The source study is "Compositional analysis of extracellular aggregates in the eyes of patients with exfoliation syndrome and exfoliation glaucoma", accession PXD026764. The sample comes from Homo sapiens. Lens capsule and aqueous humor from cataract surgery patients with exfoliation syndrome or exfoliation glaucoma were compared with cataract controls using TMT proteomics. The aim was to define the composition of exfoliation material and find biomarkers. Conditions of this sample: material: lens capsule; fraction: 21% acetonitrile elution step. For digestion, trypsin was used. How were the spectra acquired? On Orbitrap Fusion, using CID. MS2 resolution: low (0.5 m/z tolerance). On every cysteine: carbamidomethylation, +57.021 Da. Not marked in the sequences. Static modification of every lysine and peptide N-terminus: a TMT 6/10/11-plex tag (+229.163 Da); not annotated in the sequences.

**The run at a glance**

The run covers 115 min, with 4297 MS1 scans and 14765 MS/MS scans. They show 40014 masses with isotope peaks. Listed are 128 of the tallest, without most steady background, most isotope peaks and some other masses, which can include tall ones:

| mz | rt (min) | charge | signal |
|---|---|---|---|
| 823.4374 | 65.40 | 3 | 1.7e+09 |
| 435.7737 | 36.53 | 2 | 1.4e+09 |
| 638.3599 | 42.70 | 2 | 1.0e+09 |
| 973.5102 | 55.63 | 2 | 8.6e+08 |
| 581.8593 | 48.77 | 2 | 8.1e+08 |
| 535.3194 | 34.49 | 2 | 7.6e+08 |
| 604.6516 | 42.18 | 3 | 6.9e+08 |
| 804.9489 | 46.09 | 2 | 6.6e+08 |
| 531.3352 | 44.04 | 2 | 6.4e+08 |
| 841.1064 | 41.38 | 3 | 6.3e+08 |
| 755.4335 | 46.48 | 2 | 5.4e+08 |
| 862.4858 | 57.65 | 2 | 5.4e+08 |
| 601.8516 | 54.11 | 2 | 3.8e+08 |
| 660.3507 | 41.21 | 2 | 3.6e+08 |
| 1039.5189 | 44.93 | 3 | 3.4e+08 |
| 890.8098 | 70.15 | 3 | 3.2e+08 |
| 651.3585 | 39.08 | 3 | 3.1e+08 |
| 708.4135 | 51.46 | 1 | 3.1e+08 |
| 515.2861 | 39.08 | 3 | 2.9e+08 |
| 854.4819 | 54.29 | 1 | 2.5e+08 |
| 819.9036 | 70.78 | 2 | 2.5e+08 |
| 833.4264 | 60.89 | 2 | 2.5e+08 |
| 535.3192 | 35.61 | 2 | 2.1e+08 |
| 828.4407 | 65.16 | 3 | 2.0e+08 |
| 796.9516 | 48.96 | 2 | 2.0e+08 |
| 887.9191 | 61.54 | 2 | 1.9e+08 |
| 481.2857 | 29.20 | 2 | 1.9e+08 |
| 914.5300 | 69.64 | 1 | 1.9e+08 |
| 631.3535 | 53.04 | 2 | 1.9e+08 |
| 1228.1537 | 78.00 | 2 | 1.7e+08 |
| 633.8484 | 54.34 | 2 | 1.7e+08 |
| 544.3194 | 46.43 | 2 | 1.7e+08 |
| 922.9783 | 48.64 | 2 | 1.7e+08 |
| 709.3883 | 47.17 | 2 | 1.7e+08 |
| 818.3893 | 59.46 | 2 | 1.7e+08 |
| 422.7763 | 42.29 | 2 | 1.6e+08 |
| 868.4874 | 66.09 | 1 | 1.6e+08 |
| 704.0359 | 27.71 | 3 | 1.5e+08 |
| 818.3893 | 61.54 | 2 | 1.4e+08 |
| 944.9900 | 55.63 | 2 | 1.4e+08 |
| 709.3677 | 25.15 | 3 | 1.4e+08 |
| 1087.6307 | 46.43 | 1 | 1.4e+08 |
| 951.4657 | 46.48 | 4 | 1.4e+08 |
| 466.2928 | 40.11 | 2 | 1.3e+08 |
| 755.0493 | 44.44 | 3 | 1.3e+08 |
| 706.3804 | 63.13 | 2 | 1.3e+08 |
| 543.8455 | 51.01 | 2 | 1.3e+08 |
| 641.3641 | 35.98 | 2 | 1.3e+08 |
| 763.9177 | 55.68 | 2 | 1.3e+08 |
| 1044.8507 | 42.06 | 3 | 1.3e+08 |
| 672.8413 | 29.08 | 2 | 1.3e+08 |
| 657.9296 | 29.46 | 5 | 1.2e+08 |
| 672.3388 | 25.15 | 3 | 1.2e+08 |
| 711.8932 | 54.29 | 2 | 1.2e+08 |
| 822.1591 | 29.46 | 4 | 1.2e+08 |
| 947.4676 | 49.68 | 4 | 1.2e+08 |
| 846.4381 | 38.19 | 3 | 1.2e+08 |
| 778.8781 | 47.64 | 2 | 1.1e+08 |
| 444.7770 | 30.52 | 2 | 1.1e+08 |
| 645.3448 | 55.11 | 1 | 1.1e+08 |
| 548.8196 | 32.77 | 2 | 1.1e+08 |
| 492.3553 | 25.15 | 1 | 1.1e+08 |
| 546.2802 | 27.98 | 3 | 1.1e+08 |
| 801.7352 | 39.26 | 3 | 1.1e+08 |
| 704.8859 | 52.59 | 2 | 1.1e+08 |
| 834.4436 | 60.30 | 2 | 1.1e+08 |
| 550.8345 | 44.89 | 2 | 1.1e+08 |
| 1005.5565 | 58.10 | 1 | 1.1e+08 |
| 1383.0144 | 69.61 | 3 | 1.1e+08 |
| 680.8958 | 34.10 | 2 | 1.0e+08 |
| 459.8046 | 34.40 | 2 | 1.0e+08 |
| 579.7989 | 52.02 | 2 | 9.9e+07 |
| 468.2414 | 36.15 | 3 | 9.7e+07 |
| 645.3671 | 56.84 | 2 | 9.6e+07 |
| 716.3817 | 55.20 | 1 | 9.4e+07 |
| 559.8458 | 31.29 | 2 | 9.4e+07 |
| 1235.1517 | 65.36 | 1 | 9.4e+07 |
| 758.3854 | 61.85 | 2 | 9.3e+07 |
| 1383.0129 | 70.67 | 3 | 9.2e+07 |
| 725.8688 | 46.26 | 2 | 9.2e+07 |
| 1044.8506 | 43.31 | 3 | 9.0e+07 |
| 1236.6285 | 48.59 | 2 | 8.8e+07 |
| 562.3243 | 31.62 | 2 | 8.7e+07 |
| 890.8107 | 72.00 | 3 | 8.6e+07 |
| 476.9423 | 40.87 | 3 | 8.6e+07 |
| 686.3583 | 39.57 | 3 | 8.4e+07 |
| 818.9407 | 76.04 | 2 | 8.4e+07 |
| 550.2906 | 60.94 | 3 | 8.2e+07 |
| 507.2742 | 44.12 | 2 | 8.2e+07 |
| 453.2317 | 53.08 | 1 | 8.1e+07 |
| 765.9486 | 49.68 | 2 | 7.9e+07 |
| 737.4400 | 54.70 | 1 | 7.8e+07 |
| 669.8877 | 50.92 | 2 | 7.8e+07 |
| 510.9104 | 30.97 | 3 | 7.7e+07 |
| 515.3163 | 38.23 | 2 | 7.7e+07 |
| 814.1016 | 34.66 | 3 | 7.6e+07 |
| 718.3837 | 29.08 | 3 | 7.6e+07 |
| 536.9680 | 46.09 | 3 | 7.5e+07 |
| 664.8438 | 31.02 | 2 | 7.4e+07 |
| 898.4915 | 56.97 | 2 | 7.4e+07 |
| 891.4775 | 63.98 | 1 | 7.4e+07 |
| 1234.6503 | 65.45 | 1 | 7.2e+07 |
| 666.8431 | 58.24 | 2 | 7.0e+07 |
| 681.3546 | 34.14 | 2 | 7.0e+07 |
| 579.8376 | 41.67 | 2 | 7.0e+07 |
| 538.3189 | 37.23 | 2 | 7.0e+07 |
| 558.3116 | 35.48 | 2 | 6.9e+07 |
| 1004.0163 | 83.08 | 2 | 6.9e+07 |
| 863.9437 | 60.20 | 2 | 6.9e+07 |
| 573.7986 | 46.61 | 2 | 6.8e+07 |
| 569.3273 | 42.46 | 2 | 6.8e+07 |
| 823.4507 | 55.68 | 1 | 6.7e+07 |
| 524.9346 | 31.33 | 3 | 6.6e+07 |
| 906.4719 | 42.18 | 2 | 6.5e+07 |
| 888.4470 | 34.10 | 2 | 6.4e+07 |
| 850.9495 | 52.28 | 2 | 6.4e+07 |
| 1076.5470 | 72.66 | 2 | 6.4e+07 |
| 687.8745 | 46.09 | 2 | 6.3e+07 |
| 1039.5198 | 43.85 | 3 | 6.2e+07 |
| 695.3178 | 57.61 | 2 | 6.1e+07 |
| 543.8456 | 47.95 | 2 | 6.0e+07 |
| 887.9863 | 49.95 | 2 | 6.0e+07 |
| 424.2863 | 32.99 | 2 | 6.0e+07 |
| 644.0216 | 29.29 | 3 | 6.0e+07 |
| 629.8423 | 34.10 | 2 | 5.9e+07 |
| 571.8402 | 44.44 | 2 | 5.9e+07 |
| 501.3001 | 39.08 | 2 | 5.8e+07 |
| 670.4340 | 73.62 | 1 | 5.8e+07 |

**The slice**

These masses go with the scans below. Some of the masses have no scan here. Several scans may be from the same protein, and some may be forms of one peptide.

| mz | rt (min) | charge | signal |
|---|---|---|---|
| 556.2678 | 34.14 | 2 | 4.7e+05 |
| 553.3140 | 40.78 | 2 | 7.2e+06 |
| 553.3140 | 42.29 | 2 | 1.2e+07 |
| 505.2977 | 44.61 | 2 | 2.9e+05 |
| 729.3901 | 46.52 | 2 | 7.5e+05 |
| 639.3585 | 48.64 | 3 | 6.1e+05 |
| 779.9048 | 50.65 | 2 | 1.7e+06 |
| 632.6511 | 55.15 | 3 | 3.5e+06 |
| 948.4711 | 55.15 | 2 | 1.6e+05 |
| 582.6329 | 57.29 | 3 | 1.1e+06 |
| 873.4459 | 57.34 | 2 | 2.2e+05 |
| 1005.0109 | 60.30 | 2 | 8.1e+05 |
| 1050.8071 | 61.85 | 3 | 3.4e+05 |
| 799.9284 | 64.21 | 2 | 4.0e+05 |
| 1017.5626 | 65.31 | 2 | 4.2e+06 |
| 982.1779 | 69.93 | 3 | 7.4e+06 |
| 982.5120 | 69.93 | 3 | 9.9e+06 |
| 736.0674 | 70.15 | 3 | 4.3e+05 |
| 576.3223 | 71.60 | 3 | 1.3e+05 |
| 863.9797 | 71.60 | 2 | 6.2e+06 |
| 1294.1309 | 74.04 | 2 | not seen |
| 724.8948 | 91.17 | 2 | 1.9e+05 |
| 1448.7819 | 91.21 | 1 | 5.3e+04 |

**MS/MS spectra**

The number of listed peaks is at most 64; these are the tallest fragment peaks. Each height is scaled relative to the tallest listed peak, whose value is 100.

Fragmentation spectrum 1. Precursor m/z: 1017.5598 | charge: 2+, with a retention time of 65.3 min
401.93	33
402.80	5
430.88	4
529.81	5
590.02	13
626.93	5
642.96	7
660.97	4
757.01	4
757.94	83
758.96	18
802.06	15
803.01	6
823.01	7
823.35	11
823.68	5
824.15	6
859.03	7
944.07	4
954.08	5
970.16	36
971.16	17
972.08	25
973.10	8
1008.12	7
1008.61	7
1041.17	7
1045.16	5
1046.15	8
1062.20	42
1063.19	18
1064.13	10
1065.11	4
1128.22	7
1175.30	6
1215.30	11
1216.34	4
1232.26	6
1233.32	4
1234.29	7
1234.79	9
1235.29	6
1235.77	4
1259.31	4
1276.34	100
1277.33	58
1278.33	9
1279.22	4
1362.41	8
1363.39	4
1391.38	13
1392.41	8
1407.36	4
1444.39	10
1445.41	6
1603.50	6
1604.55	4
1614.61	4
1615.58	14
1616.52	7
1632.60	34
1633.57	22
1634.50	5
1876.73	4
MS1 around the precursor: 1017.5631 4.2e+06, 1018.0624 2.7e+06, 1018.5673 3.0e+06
Annotation: 401.93 b2; 402.80 b2 iso1; 529.81 b3; 626.93 y6; 642.96 b4; 757.94 b5; 758.96 b5 iso1; 859.03 b6; 944.07 a7; 954.08 b7-H2O; 972.08 b7; 973.10 b7 iso1; 1008.12 parent-H2O++; 1041.17 a8; 1045.16 y10-NH3; 1062.20 y10; 1063.19 y10 iso1; 1175.30 y11; 1259.31 y12-NH3; 1276.34 y12; 1277.33 y12 iso1; 1391.38 y13; 1392.41 y13 iso1; 1407.36 b11; 1614.61 y15-H2O; 1615.58 y15-NH3; 1616.52 y15-NH3 iso1; 1632.60 y15; 1633.57 y15 iso1
Peptide call: GN(+0.98)QLDTLPPLQGPGQLR [90%]
Source protein: Chondroadherin-like protein (CHADL, Q6NUI6)

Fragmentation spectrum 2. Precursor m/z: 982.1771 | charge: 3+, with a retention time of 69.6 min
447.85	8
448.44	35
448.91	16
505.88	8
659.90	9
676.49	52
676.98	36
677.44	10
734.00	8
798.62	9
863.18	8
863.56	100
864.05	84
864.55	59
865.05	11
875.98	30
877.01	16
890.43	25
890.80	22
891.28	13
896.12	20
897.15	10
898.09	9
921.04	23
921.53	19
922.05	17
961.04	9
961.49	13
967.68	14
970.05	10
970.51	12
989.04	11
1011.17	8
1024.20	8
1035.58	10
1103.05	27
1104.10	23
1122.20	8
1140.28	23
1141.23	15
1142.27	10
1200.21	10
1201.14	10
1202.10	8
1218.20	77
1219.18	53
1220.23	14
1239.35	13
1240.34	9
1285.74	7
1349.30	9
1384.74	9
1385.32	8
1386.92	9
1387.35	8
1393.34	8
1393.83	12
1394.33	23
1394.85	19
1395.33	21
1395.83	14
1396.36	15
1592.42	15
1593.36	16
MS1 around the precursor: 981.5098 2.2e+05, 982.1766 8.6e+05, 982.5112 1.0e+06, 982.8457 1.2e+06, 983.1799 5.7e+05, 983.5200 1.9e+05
Annotation: 448.44 y3++; 659.90 b4; 676.49 y7++; 734.00 y8++; 798.62 y9++; 863.56 y10++; 875.98 b6; 877.01 b6 iso1; 896.12 y3; 897.15 y3 iso1; 921.04 y11++; 989.04 b7; 1011.17 y4; 1103.05 b8; 1104.10 b8 iso1; 1122.20 y5-H2O; 1140.28 y5; 1141.23 y5 iso1; 1200.21 y16++ or b9-H2O; 1218.20 b9; 1219.18 b9 iso1; 1239.35 y6; 1240.34 y6 iso1; 1349.30 b10; 1592.42 b12; 1593.36 b12 iso1
Peptide call: TSQNSELNN(+0.98)MQDLVEDYKK [60%]; TSQNSELN(+0.98)NMQDLVEDYKK [25%]; TSQN(+0.98)SELNNMQDLVEDYKK [10%]
These differ only in where the modification sits.
Source protein: Keratin, type II cytoskeletal 2 epidermal (KRT2, P35908) (or a close relative), a common contaminant

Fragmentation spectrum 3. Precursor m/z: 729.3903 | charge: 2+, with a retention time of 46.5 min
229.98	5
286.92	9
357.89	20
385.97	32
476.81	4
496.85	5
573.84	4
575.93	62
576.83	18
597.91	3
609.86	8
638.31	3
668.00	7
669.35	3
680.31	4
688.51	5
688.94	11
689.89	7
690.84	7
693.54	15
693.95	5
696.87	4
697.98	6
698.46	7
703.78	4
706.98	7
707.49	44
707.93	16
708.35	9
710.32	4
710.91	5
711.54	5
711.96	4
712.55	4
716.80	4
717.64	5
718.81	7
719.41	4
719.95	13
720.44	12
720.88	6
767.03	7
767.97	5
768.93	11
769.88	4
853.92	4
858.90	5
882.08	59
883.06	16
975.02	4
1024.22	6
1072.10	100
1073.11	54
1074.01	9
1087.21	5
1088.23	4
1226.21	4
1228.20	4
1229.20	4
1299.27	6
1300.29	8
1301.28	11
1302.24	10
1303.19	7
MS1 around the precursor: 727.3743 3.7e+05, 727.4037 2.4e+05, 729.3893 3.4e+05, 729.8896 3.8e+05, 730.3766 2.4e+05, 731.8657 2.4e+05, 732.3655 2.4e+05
Annotation: 286.92 b1; 357.89 a2; 385.97 b2; 575.93 y6; 576.83 y6 iso1; 668.00 b5; 719.95 parent-H2O++; 767.03 b6; 882.08 b7; 883.06 b7 iso1; 975.02 y10; 1024.22 b9; 1072.10 y11; 1073.11 y11 iso1; 1226.21 b11
Peptide call: GVPGQVDAAMAGR [90%]
Source protein: Vitronectin (VTN, P04004)

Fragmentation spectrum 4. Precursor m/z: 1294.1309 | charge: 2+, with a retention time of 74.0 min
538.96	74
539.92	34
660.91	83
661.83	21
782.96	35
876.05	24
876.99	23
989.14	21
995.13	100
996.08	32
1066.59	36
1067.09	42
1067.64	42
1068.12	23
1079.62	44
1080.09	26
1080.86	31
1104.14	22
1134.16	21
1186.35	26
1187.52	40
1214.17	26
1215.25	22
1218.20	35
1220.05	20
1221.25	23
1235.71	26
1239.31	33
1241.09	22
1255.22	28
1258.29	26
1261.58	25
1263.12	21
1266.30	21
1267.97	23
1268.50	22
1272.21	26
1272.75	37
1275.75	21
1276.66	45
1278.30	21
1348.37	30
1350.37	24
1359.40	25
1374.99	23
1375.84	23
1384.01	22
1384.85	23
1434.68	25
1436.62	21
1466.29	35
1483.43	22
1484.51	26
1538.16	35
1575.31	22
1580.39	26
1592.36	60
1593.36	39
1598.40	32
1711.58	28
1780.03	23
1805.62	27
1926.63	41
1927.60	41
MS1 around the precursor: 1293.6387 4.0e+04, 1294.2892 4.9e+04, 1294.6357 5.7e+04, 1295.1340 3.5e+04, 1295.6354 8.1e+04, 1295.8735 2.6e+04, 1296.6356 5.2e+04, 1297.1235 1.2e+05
Annotation: 538.96 y2; 539.92 y2 iso1; 782.96 y4; 876.05 b6; 989.14 b7; 995.13 y6; 996.08 y6 iso1; 1104.14 b8; 1218.20 b9; 1221.25 y8-NH3; 1483.43 y10; 1575.31 b12-NH3; 1580.39 y11-H2O; 1592.36 b12; 1593.36 b12 iso1; 1598.40 y11; 1711.58 y12; 1927.60 y14
Peptide call: TSQNSELN(+0.98)NMQDLVEDYK [15%]; TSQNSELNNMQ(+0.98)DLVEDYK [15%]; TSQNSELNN(+0.98)MQDLVEDYK [5%]
These differ only in where the modification sits.
Source protein: Keratin, type II cytoskeletal 2 epidermal (KRT2, P35908) (or a close relative), a common contaminant, if the peptide is right

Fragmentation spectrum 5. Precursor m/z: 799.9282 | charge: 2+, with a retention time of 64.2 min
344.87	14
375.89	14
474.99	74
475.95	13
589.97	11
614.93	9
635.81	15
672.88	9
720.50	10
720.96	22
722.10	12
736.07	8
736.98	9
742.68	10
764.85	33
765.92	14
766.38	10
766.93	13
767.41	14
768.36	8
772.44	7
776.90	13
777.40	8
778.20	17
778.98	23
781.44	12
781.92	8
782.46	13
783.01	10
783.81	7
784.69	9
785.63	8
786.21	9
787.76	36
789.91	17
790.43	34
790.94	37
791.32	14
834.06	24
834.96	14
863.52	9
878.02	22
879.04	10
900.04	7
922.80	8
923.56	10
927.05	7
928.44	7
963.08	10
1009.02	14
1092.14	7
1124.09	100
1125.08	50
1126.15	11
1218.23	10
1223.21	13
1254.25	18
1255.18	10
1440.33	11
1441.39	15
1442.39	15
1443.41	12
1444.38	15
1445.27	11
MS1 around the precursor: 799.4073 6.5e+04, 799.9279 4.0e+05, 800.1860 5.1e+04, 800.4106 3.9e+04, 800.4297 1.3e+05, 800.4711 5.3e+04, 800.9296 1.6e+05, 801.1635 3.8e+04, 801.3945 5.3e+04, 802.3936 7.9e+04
Annotation: 344.87 b1; 375.89 y1; 474.99 y2; 475.95 y2 iso1; 589.97 y3; 720.96 y4; 722.10 y4 iso1; 736.98 a4; 790.94 parent-H2O++; 834.06 y5; 834.96 y5 iso1; 878.02 b5; 879.04 b5 iso1; 963.08 y6; 1009.02 b6; 1124.09 b7; 1125.08 b7 iso1; 1223.21 b8; 1254.25 y8; 1255.18 y8 iso1
Peptide call: DYQELMN(+0.98)VK [98%]
Source protein: Keratin, type II cytoskeletal 2 epidermal (KRT2, P35908) (or a close relative), a common contaminant

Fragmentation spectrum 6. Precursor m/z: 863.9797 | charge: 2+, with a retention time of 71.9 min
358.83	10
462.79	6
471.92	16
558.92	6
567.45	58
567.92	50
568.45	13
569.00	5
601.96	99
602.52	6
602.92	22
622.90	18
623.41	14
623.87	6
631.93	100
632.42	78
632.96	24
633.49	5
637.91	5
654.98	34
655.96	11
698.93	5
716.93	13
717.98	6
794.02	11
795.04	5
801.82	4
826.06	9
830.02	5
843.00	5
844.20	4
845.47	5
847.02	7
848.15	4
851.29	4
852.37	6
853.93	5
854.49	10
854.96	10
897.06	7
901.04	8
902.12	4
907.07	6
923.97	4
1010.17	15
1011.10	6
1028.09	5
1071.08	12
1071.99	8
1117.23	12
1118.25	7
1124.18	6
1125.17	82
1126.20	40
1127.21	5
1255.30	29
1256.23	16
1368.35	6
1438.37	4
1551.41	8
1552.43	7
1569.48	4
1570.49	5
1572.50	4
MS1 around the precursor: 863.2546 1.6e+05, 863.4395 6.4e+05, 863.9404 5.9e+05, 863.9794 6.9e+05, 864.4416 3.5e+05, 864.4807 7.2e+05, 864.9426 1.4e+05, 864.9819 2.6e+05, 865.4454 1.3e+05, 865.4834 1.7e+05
Annotation: 358.83 b1; 471.92 b2; 569.00 b3; 601.96 y6; 698.93 y7-H2O; 716.93 y7; 717.98 y7 iso1; 826.06 b5; 830.02 y8; 854.49 parent-H2O++; 897.06 b6; 901.04 y9; 902.12 y9 iso1; 1010.17 b7; 1011.10 b7 iso1; 1125.17 b8; 1126.20 b8 iso1; 1255.30 y12; 1256.23 y12 iso1; 1368.35 y13
Peptide call: ELPQEALDGLGSLR [95%]
Source protein: Chondroadherin-like protein (CHADL, Q6NUI6)

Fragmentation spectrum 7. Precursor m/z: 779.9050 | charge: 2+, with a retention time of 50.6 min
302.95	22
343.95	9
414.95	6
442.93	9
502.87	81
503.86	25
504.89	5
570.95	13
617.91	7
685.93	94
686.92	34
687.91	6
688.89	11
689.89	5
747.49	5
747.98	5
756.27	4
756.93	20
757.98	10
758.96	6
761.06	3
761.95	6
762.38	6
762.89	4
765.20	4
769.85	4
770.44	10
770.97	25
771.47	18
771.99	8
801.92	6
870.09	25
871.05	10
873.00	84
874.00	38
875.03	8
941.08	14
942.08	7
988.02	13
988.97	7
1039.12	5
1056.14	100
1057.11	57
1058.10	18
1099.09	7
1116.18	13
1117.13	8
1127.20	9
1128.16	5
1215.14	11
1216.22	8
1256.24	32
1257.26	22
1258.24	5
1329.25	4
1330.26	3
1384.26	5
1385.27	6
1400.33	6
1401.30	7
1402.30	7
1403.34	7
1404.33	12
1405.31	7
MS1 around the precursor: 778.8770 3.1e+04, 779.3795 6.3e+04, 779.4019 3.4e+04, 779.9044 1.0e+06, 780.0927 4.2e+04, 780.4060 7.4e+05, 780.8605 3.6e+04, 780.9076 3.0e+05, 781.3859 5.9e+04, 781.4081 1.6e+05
Annotation: 302.95 y2; 343.95 b1; 442.93 b2; 502.87 y4; 503.86 y4 iso1; 570.95 b3; 617.91 y5; 685.93 b4; 686.92 b4 iso1; 688.89 y6; 689.89 y6 iso1; 756.93 b5; 757.98 b5 iso1; 770.44 parent-H2O++; 771.47 parent-NH3++; 801.92 y7; 870.09 b6; 871.05 b6 iso1; 873.00 y8; 874.00 y8 iso1; 941.08 b7; 942.08 b7 iso1; 988.02 y9; 988.97 y9 iso1; 1039.12 b8-NH3; 1056.14 b8; 1057.11 b8 iso1; 1099.09 y10-NH3; 1116.18 y10; 1117.13 y10 iso1; 1127.20 b9; 1128.16 b9 iso1; 1215.14 y11; 1216.22 y11 iso1; 1256.24 b10; 1257.26 b10 iso1; 1384.26 b11
Peptide call: NVQDAIADAEQR [99%]
Source protein: Keratin, type II cytoskeletal 2 epidermal (KRT2, P35908) (or a close relative), a common contaminant

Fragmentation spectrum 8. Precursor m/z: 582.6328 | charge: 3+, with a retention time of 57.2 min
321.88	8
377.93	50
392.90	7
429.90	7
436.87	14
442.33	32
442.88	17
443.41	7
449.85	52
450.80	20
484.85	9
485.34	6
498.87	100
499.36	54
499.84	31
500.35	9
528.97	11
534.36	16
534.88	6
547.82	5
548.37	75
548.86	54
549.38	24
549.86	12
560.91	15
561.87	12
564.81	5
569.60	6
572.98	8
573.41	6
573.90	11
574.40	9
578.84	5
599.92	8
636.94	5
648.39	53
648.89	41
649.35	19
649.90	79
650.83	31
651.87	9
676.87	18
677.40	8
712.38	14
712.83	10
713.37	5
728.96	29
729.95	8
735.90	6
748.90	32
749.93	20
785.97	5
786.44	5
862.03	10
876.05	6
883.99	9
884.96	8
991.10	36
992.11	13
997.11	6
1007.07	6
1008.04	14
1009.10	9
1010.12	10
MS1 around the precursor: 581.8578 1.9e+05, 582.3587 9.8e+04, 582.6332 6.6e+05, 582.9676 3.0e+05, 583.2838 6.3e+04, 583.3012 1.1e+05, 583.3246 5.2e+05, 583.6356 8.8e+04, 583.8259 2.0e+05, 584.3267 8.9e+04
Annotation: 321.88 y2; 377.93 b4++; 392.90 y3; 442.33 b5++; 449.85 y4; 450.80 y4 iso1; 499.36 b6++; 548.37 b7++; 560.91 y5-H2O; 578.84 y5; 648.39 b9++; 649.90 y6; 650.83 y6 iso1; 676.87 b10++; 712.38 b11++; 748.90 y7; 749.93 y7 iso1; 785.97 b12++; 862.03 y8; 883.99 b5; 991.10 y9; 992.11 y9 iso1; 997.11 b6
Peptide call: HCEVELVAEGAFR [99%]
Source protein: Chondroadherin-like protein (CHADL, Q6NUI6)

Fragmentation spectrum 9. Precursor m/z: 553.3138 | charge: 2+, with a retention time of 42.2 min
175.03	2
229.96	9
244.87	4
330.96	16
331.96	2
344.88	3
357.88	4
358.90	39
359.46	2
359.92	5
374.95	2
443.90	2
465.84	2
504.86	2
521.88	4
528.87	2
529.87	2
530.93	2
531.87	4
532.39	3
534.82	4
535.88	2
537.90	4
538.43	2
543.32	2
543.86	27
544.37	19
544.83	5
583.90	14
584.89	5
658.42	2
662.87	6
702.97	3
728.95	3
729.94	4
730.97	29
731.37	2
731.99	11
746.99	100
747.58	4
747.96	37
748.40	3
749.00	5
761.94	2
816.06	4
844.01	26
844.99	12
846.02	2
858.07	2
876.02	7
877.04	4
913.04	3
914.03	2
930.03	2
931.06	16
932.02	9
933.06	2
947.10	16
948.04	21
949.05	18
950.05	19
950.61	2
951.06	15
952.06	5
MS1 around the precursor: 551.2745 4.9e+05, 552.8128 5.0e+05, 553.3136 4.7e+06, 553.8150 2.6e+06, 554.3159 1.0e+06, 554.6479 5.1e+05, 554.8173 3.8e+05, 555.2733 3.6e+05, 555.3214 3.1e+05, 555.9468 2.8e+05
Annotation: 244.87 y2-NH3; 330.96 a1; 357.88 y3-NH3; 358.90 b1; 504.86 y4-NH3; 521.88 y4; 543.86 parent-H2O++; 583.90 b3; 584.89 b3 iso1; 728.95 y6-H2O; 729.94 y6-NH3; 730.97 b4; 746.99 y6; 844.01 b5; 844.99 b5 iso1; 913.04 b6-H2O; 931.06 b6; 932.02 b6 iso1
Peptide call: Q(+0.98)PQFISR [45%]; QPQ(+0.98)FISR [40%]
These differ only in where the modification sits.
Source protein: Vitronectin (VTN, P04004) (or a close relative)

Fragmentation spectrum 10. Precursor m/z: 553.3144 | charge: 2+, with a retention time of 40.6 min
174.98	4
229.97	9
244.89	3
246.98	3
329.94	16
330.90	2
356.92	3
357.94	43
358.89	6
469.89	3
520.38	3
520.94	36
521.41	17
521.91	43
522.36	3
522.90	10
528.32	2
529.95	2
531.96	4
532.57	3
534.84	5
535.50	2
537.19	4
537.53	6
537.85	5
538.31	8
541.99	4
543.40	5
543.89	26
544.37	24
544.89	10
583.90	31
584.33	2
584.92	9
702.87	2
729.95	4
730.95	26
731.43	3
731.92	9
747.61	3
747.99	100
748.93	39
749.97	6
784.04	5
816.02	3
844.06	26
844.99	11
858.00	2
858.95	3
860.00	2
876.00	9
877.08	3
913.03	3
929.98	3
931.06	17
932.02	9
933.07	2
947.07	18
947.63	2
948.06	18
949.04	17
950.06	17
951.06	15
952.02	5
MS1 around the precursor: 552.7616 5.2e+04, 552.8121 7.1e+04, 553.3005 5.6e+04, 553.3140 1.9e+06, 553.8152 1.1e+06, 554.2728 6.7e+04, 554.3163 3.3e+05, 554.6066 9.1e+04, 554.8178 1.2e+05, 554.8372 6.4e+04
Annotation: 329.94 a1; 356.92 y3-H2O; 357.94 b1; 358.89 b1 iso1; 521.91 y4; 543.89 parent-H2O++; 583.90 b3; 729.95 y6-H2O; 730.95 b4; 747.99 y6; 748.93 y6 iso1; 844.06 b5; 844.99 b5 iso1; 913.03 b6-H2O; 931.06 b6; 932.02 b6 iso1
Peptide call: QPQ(+0.98)FISR [80%]
Source protein: Vitronectin (VTN, P04004) (or a close relative), if the peptide is right

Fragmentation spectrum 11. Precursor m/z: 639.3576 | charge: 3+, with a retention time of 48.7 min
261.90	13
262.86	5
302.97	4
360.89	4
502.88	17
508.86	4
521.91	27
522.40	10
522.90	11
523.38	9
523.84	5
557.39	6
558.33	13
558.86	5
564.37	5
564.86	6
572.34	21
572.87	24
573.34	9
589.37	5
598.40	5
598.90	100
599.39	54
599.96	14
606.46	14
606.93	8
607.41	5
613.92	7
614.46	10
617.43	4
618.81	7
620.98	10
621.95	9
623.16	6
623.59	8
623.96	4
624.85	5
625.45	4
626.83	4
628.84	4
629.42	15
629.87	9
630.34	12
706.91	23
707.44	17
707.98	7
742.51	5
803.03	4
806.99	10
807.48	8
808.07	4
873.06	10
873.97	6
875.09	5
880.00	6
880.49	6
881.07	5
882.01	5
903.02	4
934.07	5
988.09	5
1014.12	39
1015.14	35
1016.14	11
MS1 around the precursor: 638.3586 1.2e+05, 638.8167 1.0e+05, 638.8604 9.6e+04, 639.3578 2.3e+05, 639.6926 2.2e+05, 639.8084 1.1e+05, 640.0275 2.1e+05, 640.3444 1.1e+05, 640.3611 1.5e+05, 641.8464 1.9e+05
Annotation: 522.40 b5++; 558.33 b6++; 558.86 y10++; 599.39 y11-H2O++; 614.46 b7++; 707.44 b9++; 807.48 b11++
Peptide call: KNVQDAIADAEQR [98%]
Source protein: Keratin, type II cytoskeletal 2 epidermal (KRT2, P35908) (or a close relative), a common contaminant

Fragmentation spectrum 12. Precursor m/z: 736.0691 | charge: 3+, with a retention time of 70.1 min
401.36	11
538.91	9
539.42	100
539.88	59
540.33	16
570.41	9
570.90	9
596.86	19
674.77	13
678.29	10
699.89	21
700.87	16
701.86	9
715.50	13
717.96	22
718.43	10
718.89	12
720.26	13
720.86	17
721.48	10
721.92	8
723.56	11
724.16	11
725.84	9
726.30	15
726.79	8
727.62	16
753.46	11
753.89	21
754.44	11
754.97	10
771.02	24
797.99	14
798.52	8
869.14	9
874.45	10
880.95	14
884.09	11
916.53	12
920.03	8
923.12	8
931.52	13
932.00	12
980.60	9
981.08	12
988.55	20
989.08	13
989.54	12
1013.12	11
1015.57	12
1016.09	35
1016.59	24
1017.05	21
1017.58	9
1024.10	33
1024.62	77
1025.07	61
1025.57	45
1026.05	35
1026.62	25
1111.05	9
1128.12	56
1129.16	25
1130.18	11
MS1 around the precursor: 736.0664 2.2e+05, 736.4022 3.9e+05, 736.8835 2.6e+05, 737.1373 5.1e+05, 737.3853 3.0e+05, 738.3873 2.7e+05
Annotation: 539.42 y8++; 570.90 b3; 717.96 y11++; 771.02 b5; 884.09 b6; 932.00 y15++; 980.60 b14++; 1013.12 b7; 1016.09 b15++; 1128.12 b8; 1129.16 b8 iso1
Peptide call: NNLEALEDFEKAAGAR [99%]
Source protein: Lipocalin-1 (LCN1, P31025) (or a close relative)

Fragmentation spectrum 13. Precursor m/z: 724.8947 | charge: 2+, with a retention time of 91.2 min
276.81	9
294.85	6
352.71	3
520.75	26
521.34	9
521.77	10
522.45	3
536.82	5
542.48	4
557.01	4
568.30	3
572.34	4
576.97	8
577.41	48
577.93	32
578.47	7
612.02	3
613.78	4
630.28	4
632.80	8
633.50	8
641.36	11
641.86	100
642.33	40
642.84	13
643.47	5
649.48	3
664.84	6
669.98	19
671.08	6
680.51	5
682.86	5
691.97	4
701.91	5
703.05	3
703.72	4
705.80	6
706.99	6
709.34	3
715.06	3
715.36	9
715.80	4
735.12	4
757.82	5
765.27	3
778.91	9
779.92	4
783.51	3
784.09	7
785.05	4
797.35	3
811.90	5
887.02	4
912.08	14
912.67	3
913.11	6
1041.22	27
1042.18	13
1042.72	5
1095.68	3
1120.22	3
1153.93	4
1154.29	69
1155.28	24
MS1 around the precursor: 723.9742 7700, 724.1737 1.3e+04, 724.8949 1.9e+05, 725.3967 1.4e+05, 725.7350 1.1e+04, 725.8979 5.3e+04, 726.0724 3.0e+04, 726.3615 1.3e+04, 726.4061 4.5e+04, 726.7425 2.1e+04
Annotation: 276.81 y2-H2O; 294.85 y2; 536.82 y4; 557.01 b3; 664.84 y5; 669.98 b4; 671.08 b4 iso1; 778.91 y6; 779.92 y6 iso1; 784.09 b5; 785.05 b5 iso1; 912.08 b6; 1041.22 b7; 1042.18 b7 iso1; 1120.22 y9; 1154.29 b8; 1155.28 b8 iso1
Peptide call: VDLLNQEIEF [99%]
Source protein: Keratin, type II cytoskeletal 2 epidermal (KRT2, P35908) (or a close relative), a common contaminant

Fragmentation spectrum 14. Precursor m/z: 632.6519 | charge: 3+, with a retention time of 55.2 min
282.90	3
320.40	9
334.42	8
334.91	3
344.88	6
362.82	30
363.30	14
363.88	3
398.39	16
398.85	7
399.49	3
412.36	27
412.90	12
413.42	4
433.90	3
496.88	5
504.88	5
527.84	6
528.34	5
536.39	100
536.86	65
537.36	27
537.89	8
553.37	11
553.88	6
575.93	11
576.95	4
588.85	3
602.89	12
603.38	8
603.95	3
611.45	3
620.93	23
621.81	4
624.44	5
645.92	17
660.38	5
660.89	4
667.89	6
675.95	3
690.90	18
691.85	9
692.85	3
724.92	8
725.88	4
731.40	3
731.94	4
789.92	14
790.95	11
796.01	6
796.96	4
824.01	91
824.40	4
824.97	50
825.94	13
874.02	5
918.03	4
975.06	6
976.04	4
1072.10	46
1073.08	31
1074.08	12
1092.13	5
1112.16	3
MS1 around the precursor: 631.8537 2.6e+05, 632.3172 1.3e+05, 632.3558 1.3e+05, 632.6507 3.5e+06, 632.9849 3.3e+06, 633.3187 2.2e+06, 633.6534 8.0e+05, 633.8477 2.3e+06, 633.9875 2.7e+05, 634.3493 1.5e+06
Compared with scan 3, the neutral mass is about 438.17 Da heavier. Recurring here: scan 3's y6, y10 and y11. Moved by the same mass: scan 3's b1 to 724.92 (b4 here), b2 to 824.01 (b5 here).
Annotation: 334.42 b3++; 344.88 b1; 362.82 b4++; 412.36 b5++; 433.90 y4; 504.88 y5; 536.39 y11++; 553.37 b8++; 575.93 y6; 576.95 y6 iso1; 602.89 b9++; 667.89 b3; 690.90 y7; 691.85 y7 iso1; 724.92 b4; 725.88 b4 iso1; 789.92 y8; 824.01 b5; 918.03 y9; 975.06 y10; 976.04 y10 iso1; 1072.10 y11; 1073.08 y11 iso1
Peptide call: DWHGVPGQVDAAMAGR [99%]
Source protein: Vitronectin (VTN, P04004)

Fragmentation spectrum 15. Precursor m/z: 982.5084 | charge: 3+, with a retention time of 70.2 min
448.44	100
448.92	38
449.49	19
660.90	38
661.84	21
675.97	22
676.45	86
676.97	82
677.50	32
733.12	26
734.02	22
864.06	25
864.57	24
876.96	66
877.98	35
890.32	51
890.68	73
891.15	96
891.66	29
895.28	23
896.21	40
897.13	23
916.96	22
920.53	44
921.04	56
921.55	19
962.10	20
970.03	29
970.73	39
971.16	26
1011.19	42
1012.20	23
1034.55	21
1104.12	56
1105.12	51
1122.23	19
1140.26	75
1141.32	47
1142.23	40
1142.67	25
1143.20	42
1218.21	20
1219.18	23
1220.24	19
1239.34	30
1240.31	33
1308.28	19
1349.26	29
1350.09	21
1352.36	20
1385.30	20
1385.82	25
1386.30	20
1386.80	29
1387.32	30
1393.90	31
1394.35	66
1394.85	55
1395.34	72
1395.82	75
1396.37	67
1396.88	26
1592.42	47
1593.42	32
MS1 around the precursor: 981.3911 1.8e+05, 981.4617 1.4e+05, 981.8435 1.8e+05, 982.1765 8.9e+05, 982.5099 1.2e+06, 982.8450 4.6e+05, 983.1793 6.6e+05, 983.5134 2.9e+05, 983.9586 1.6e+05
Annotation: 448.44 y3++; 660.90 b4; 661.84 b4 iso1; 733.12 y2; 864.06 y10++; 876.96 b6; 877.98 b6 iso1; 896.21 y3; 897.13 y3 iso1; 921.04 y11++; 962.10 a7; 1011.19 y4; 1012.20 y4 iso1; 1034.55 y13++; 1104.12 b8; 1122.23 y5-H2O; 1140.26 y5; 1141.32 y5 iso1; 1142.67 y15++; 1218.21 b9; 1239.34 y6; 1349.26 b10; 1350.09 b10 iso1; 1352.36 y7; 1592.42 b12; 1593.42 b12 iso1
Peptide call: TSQ(+0.98)NSELNNMQDLVEDYKK as its M+1 isotope [40%]; TSQN(+0.98)SELN(+0.98)NMQDLVEDYKK [20%]; TSQ(+0.98)N(+0.98)SELNNMQDLVEDYKK [15%]; TSQN(+0.98)SELNN(+0.98)MQDLVEDYKK [5%]
Source protein: Keratin, type II cytoskeletal 2 epidermal (KRT2, P35908) (or a close relative), a common contaminant, if the peptide is right

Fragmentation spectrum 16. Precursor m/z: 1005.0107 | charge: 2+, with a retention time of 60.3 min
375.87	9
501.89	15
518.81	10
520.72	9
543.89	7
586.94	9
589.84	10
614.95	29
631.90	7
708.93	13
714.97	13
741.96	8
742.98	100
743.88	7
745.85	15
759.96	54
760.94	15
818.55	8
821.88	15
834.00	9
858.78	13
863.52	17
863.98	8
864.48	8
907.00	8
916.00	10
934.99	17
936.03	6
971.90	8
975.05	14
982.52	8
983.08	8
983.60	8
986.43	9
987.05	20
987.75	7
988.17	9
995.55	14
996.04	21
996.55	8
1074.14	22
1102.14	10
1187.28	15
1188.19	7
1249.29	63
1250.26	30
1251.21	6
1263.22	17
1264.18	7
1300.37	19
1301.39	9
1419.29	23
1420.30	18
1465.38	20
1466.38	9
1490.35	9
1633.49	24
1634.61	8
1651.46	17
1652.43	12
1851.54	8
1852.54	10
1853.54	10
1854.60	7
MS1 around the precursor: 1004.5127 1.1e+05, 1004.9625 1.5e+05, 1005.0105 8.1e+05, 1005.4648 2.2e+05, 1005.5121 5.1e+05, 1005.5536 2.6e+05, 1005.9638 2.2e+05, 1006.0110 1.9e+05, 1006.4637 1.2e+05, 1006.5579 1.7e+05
Annotation: 375.87 y3; 543.89 b3; 708.93 y6; 741.96 b5-H2O; 742.98 b5-NH3; 743.88 b5-NH3 iso1; 759.96 b5; 760.94 b5 iso1; 934.99 y8; 936.03 y8 iso1; 975.05 b7; 995.55 parent-H2O++; 1074.14 b8; 1187.28 b9; 1188.19 b9 iso1; 1249.29 y11; 1250.26 y11 iso1; 1300.37 b10; 1301.39 b10 iso1; 1465.38 y13; 1466.38 y13 iso1; 1633.49 b13; 1634.61 b13 iso1; 1651.46 y15; 1652.43 y15 iso1
Peptide call: QSVTDTNVILSMDNSR [98%]
Source protein: Keratin, type II cytoskeletal 2 epidermal (KRT2, P35908) (or a close relative), a common contaminant

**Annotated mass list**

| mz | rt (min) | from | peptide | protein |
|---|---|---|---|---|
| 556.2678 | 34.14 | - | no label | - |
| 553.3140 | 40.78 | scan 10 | QPQ(+0.98)FISR (uncertain) | VTN (or a close relative), if the peptide is right |
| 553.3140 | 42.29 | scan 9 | Q(+0.98)PQFISR (site uncertain) | VTN (or a close relative) |
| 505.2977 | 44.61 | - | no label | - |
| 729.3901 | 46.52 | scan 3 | GVPGQVDAAMAGR | VTN |
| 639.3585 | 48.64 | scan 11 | KNVQDAIADAEQR | KRT2 (or a close relative), a contaminant |
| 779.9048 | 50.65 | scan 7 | NVQDAIADAEQR | KRT2 (or a close relative), a contaminant |
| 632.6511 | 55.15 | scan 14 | DWHGVPGQVDAAMAGR | VTN |
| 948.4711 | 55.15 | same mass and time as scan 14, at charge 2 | DWHGVPGQVDAAMAGR | VTN |
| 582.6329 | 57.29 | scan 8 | HCEVELVAEGAFR | CHADL |
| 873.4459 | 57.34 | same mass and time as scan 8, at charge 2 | HCEVELVAEGAFR | CHADL |
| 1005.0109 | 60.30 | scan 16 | QSVTDTNVILSMDNSR | KRT2 (or a close relative), a contaminant |
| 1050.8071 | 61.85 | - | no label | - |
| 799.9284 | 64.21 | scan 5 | DYQELMN(+0.98)VK | KRT2 (or a close relative), a contaminant |
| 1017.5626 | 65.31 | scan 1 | GN(+0.98)QLDTLPPLQGPGQLR | CHADL |
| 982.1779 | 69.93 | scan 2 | TSQNSELNN(+0.98)MQDLVEDYKK (site uncertain) | KRT2 (or a close relative), a contaminant |
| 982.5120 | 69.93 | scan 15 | TSQ(+0.98)NSELNNMQDLVEDYKK as its M+1 isotope (only a guess) | KRT2 (or a close relative), a contaminant, if the peptide is right |
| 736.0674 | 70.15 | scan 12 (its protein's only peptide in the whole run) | NNLEALEDFEKAAGAR | LCN1 (or a close relative) (rests on one peptide) |
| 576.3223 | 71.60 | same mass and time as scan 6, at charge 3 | ELPQEALDGLGSLR | CHADL |
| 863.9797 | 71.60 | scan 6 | ELPQEALDGLGSLR | CHADL |
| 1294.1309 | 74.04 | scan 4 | TSQNSELN(+0.98)NMQDLVEDYK (only a guess) | KRT2 (or a close relative), a contaminant, if the peptide is right |
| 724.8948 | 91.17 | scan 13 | VDLLNQEIEF | KRT2 (or a close relative), a contaminant |
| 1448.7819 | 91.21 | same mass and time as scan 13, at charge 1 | VDLLNQEIEF | KRT2 (or a close relative), a contaminant |

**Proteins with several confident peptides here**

- Scans 1, 6 and 8: 3 peptides of Chondroadherin-like protein (CHADL, Q6NUI6). These scans cover residues 95-107, 124-137 and 287-303 of its 762 residues.
- Scans 2, 5, 7, 11, 13 and 16: 6 peptides of Keratin, type II cytoskeletal 2 epidermal (KRT2, P35908), a common contaminant. These scans cover residues 248-266, 303-312, 326-341, 418-430 and 462-470 of its 639 residues. 1 of the peptides could also come from a close relative. Scans 4 and 15 may belong here too.
- Scans 3, 9 and 14: 3 peptides of Vitronectin (VTN, P04004). These scans cover residues 331-353 of its 478 residues. 1 of the peptides could also come from a close relative. Scan 10 may belong here too.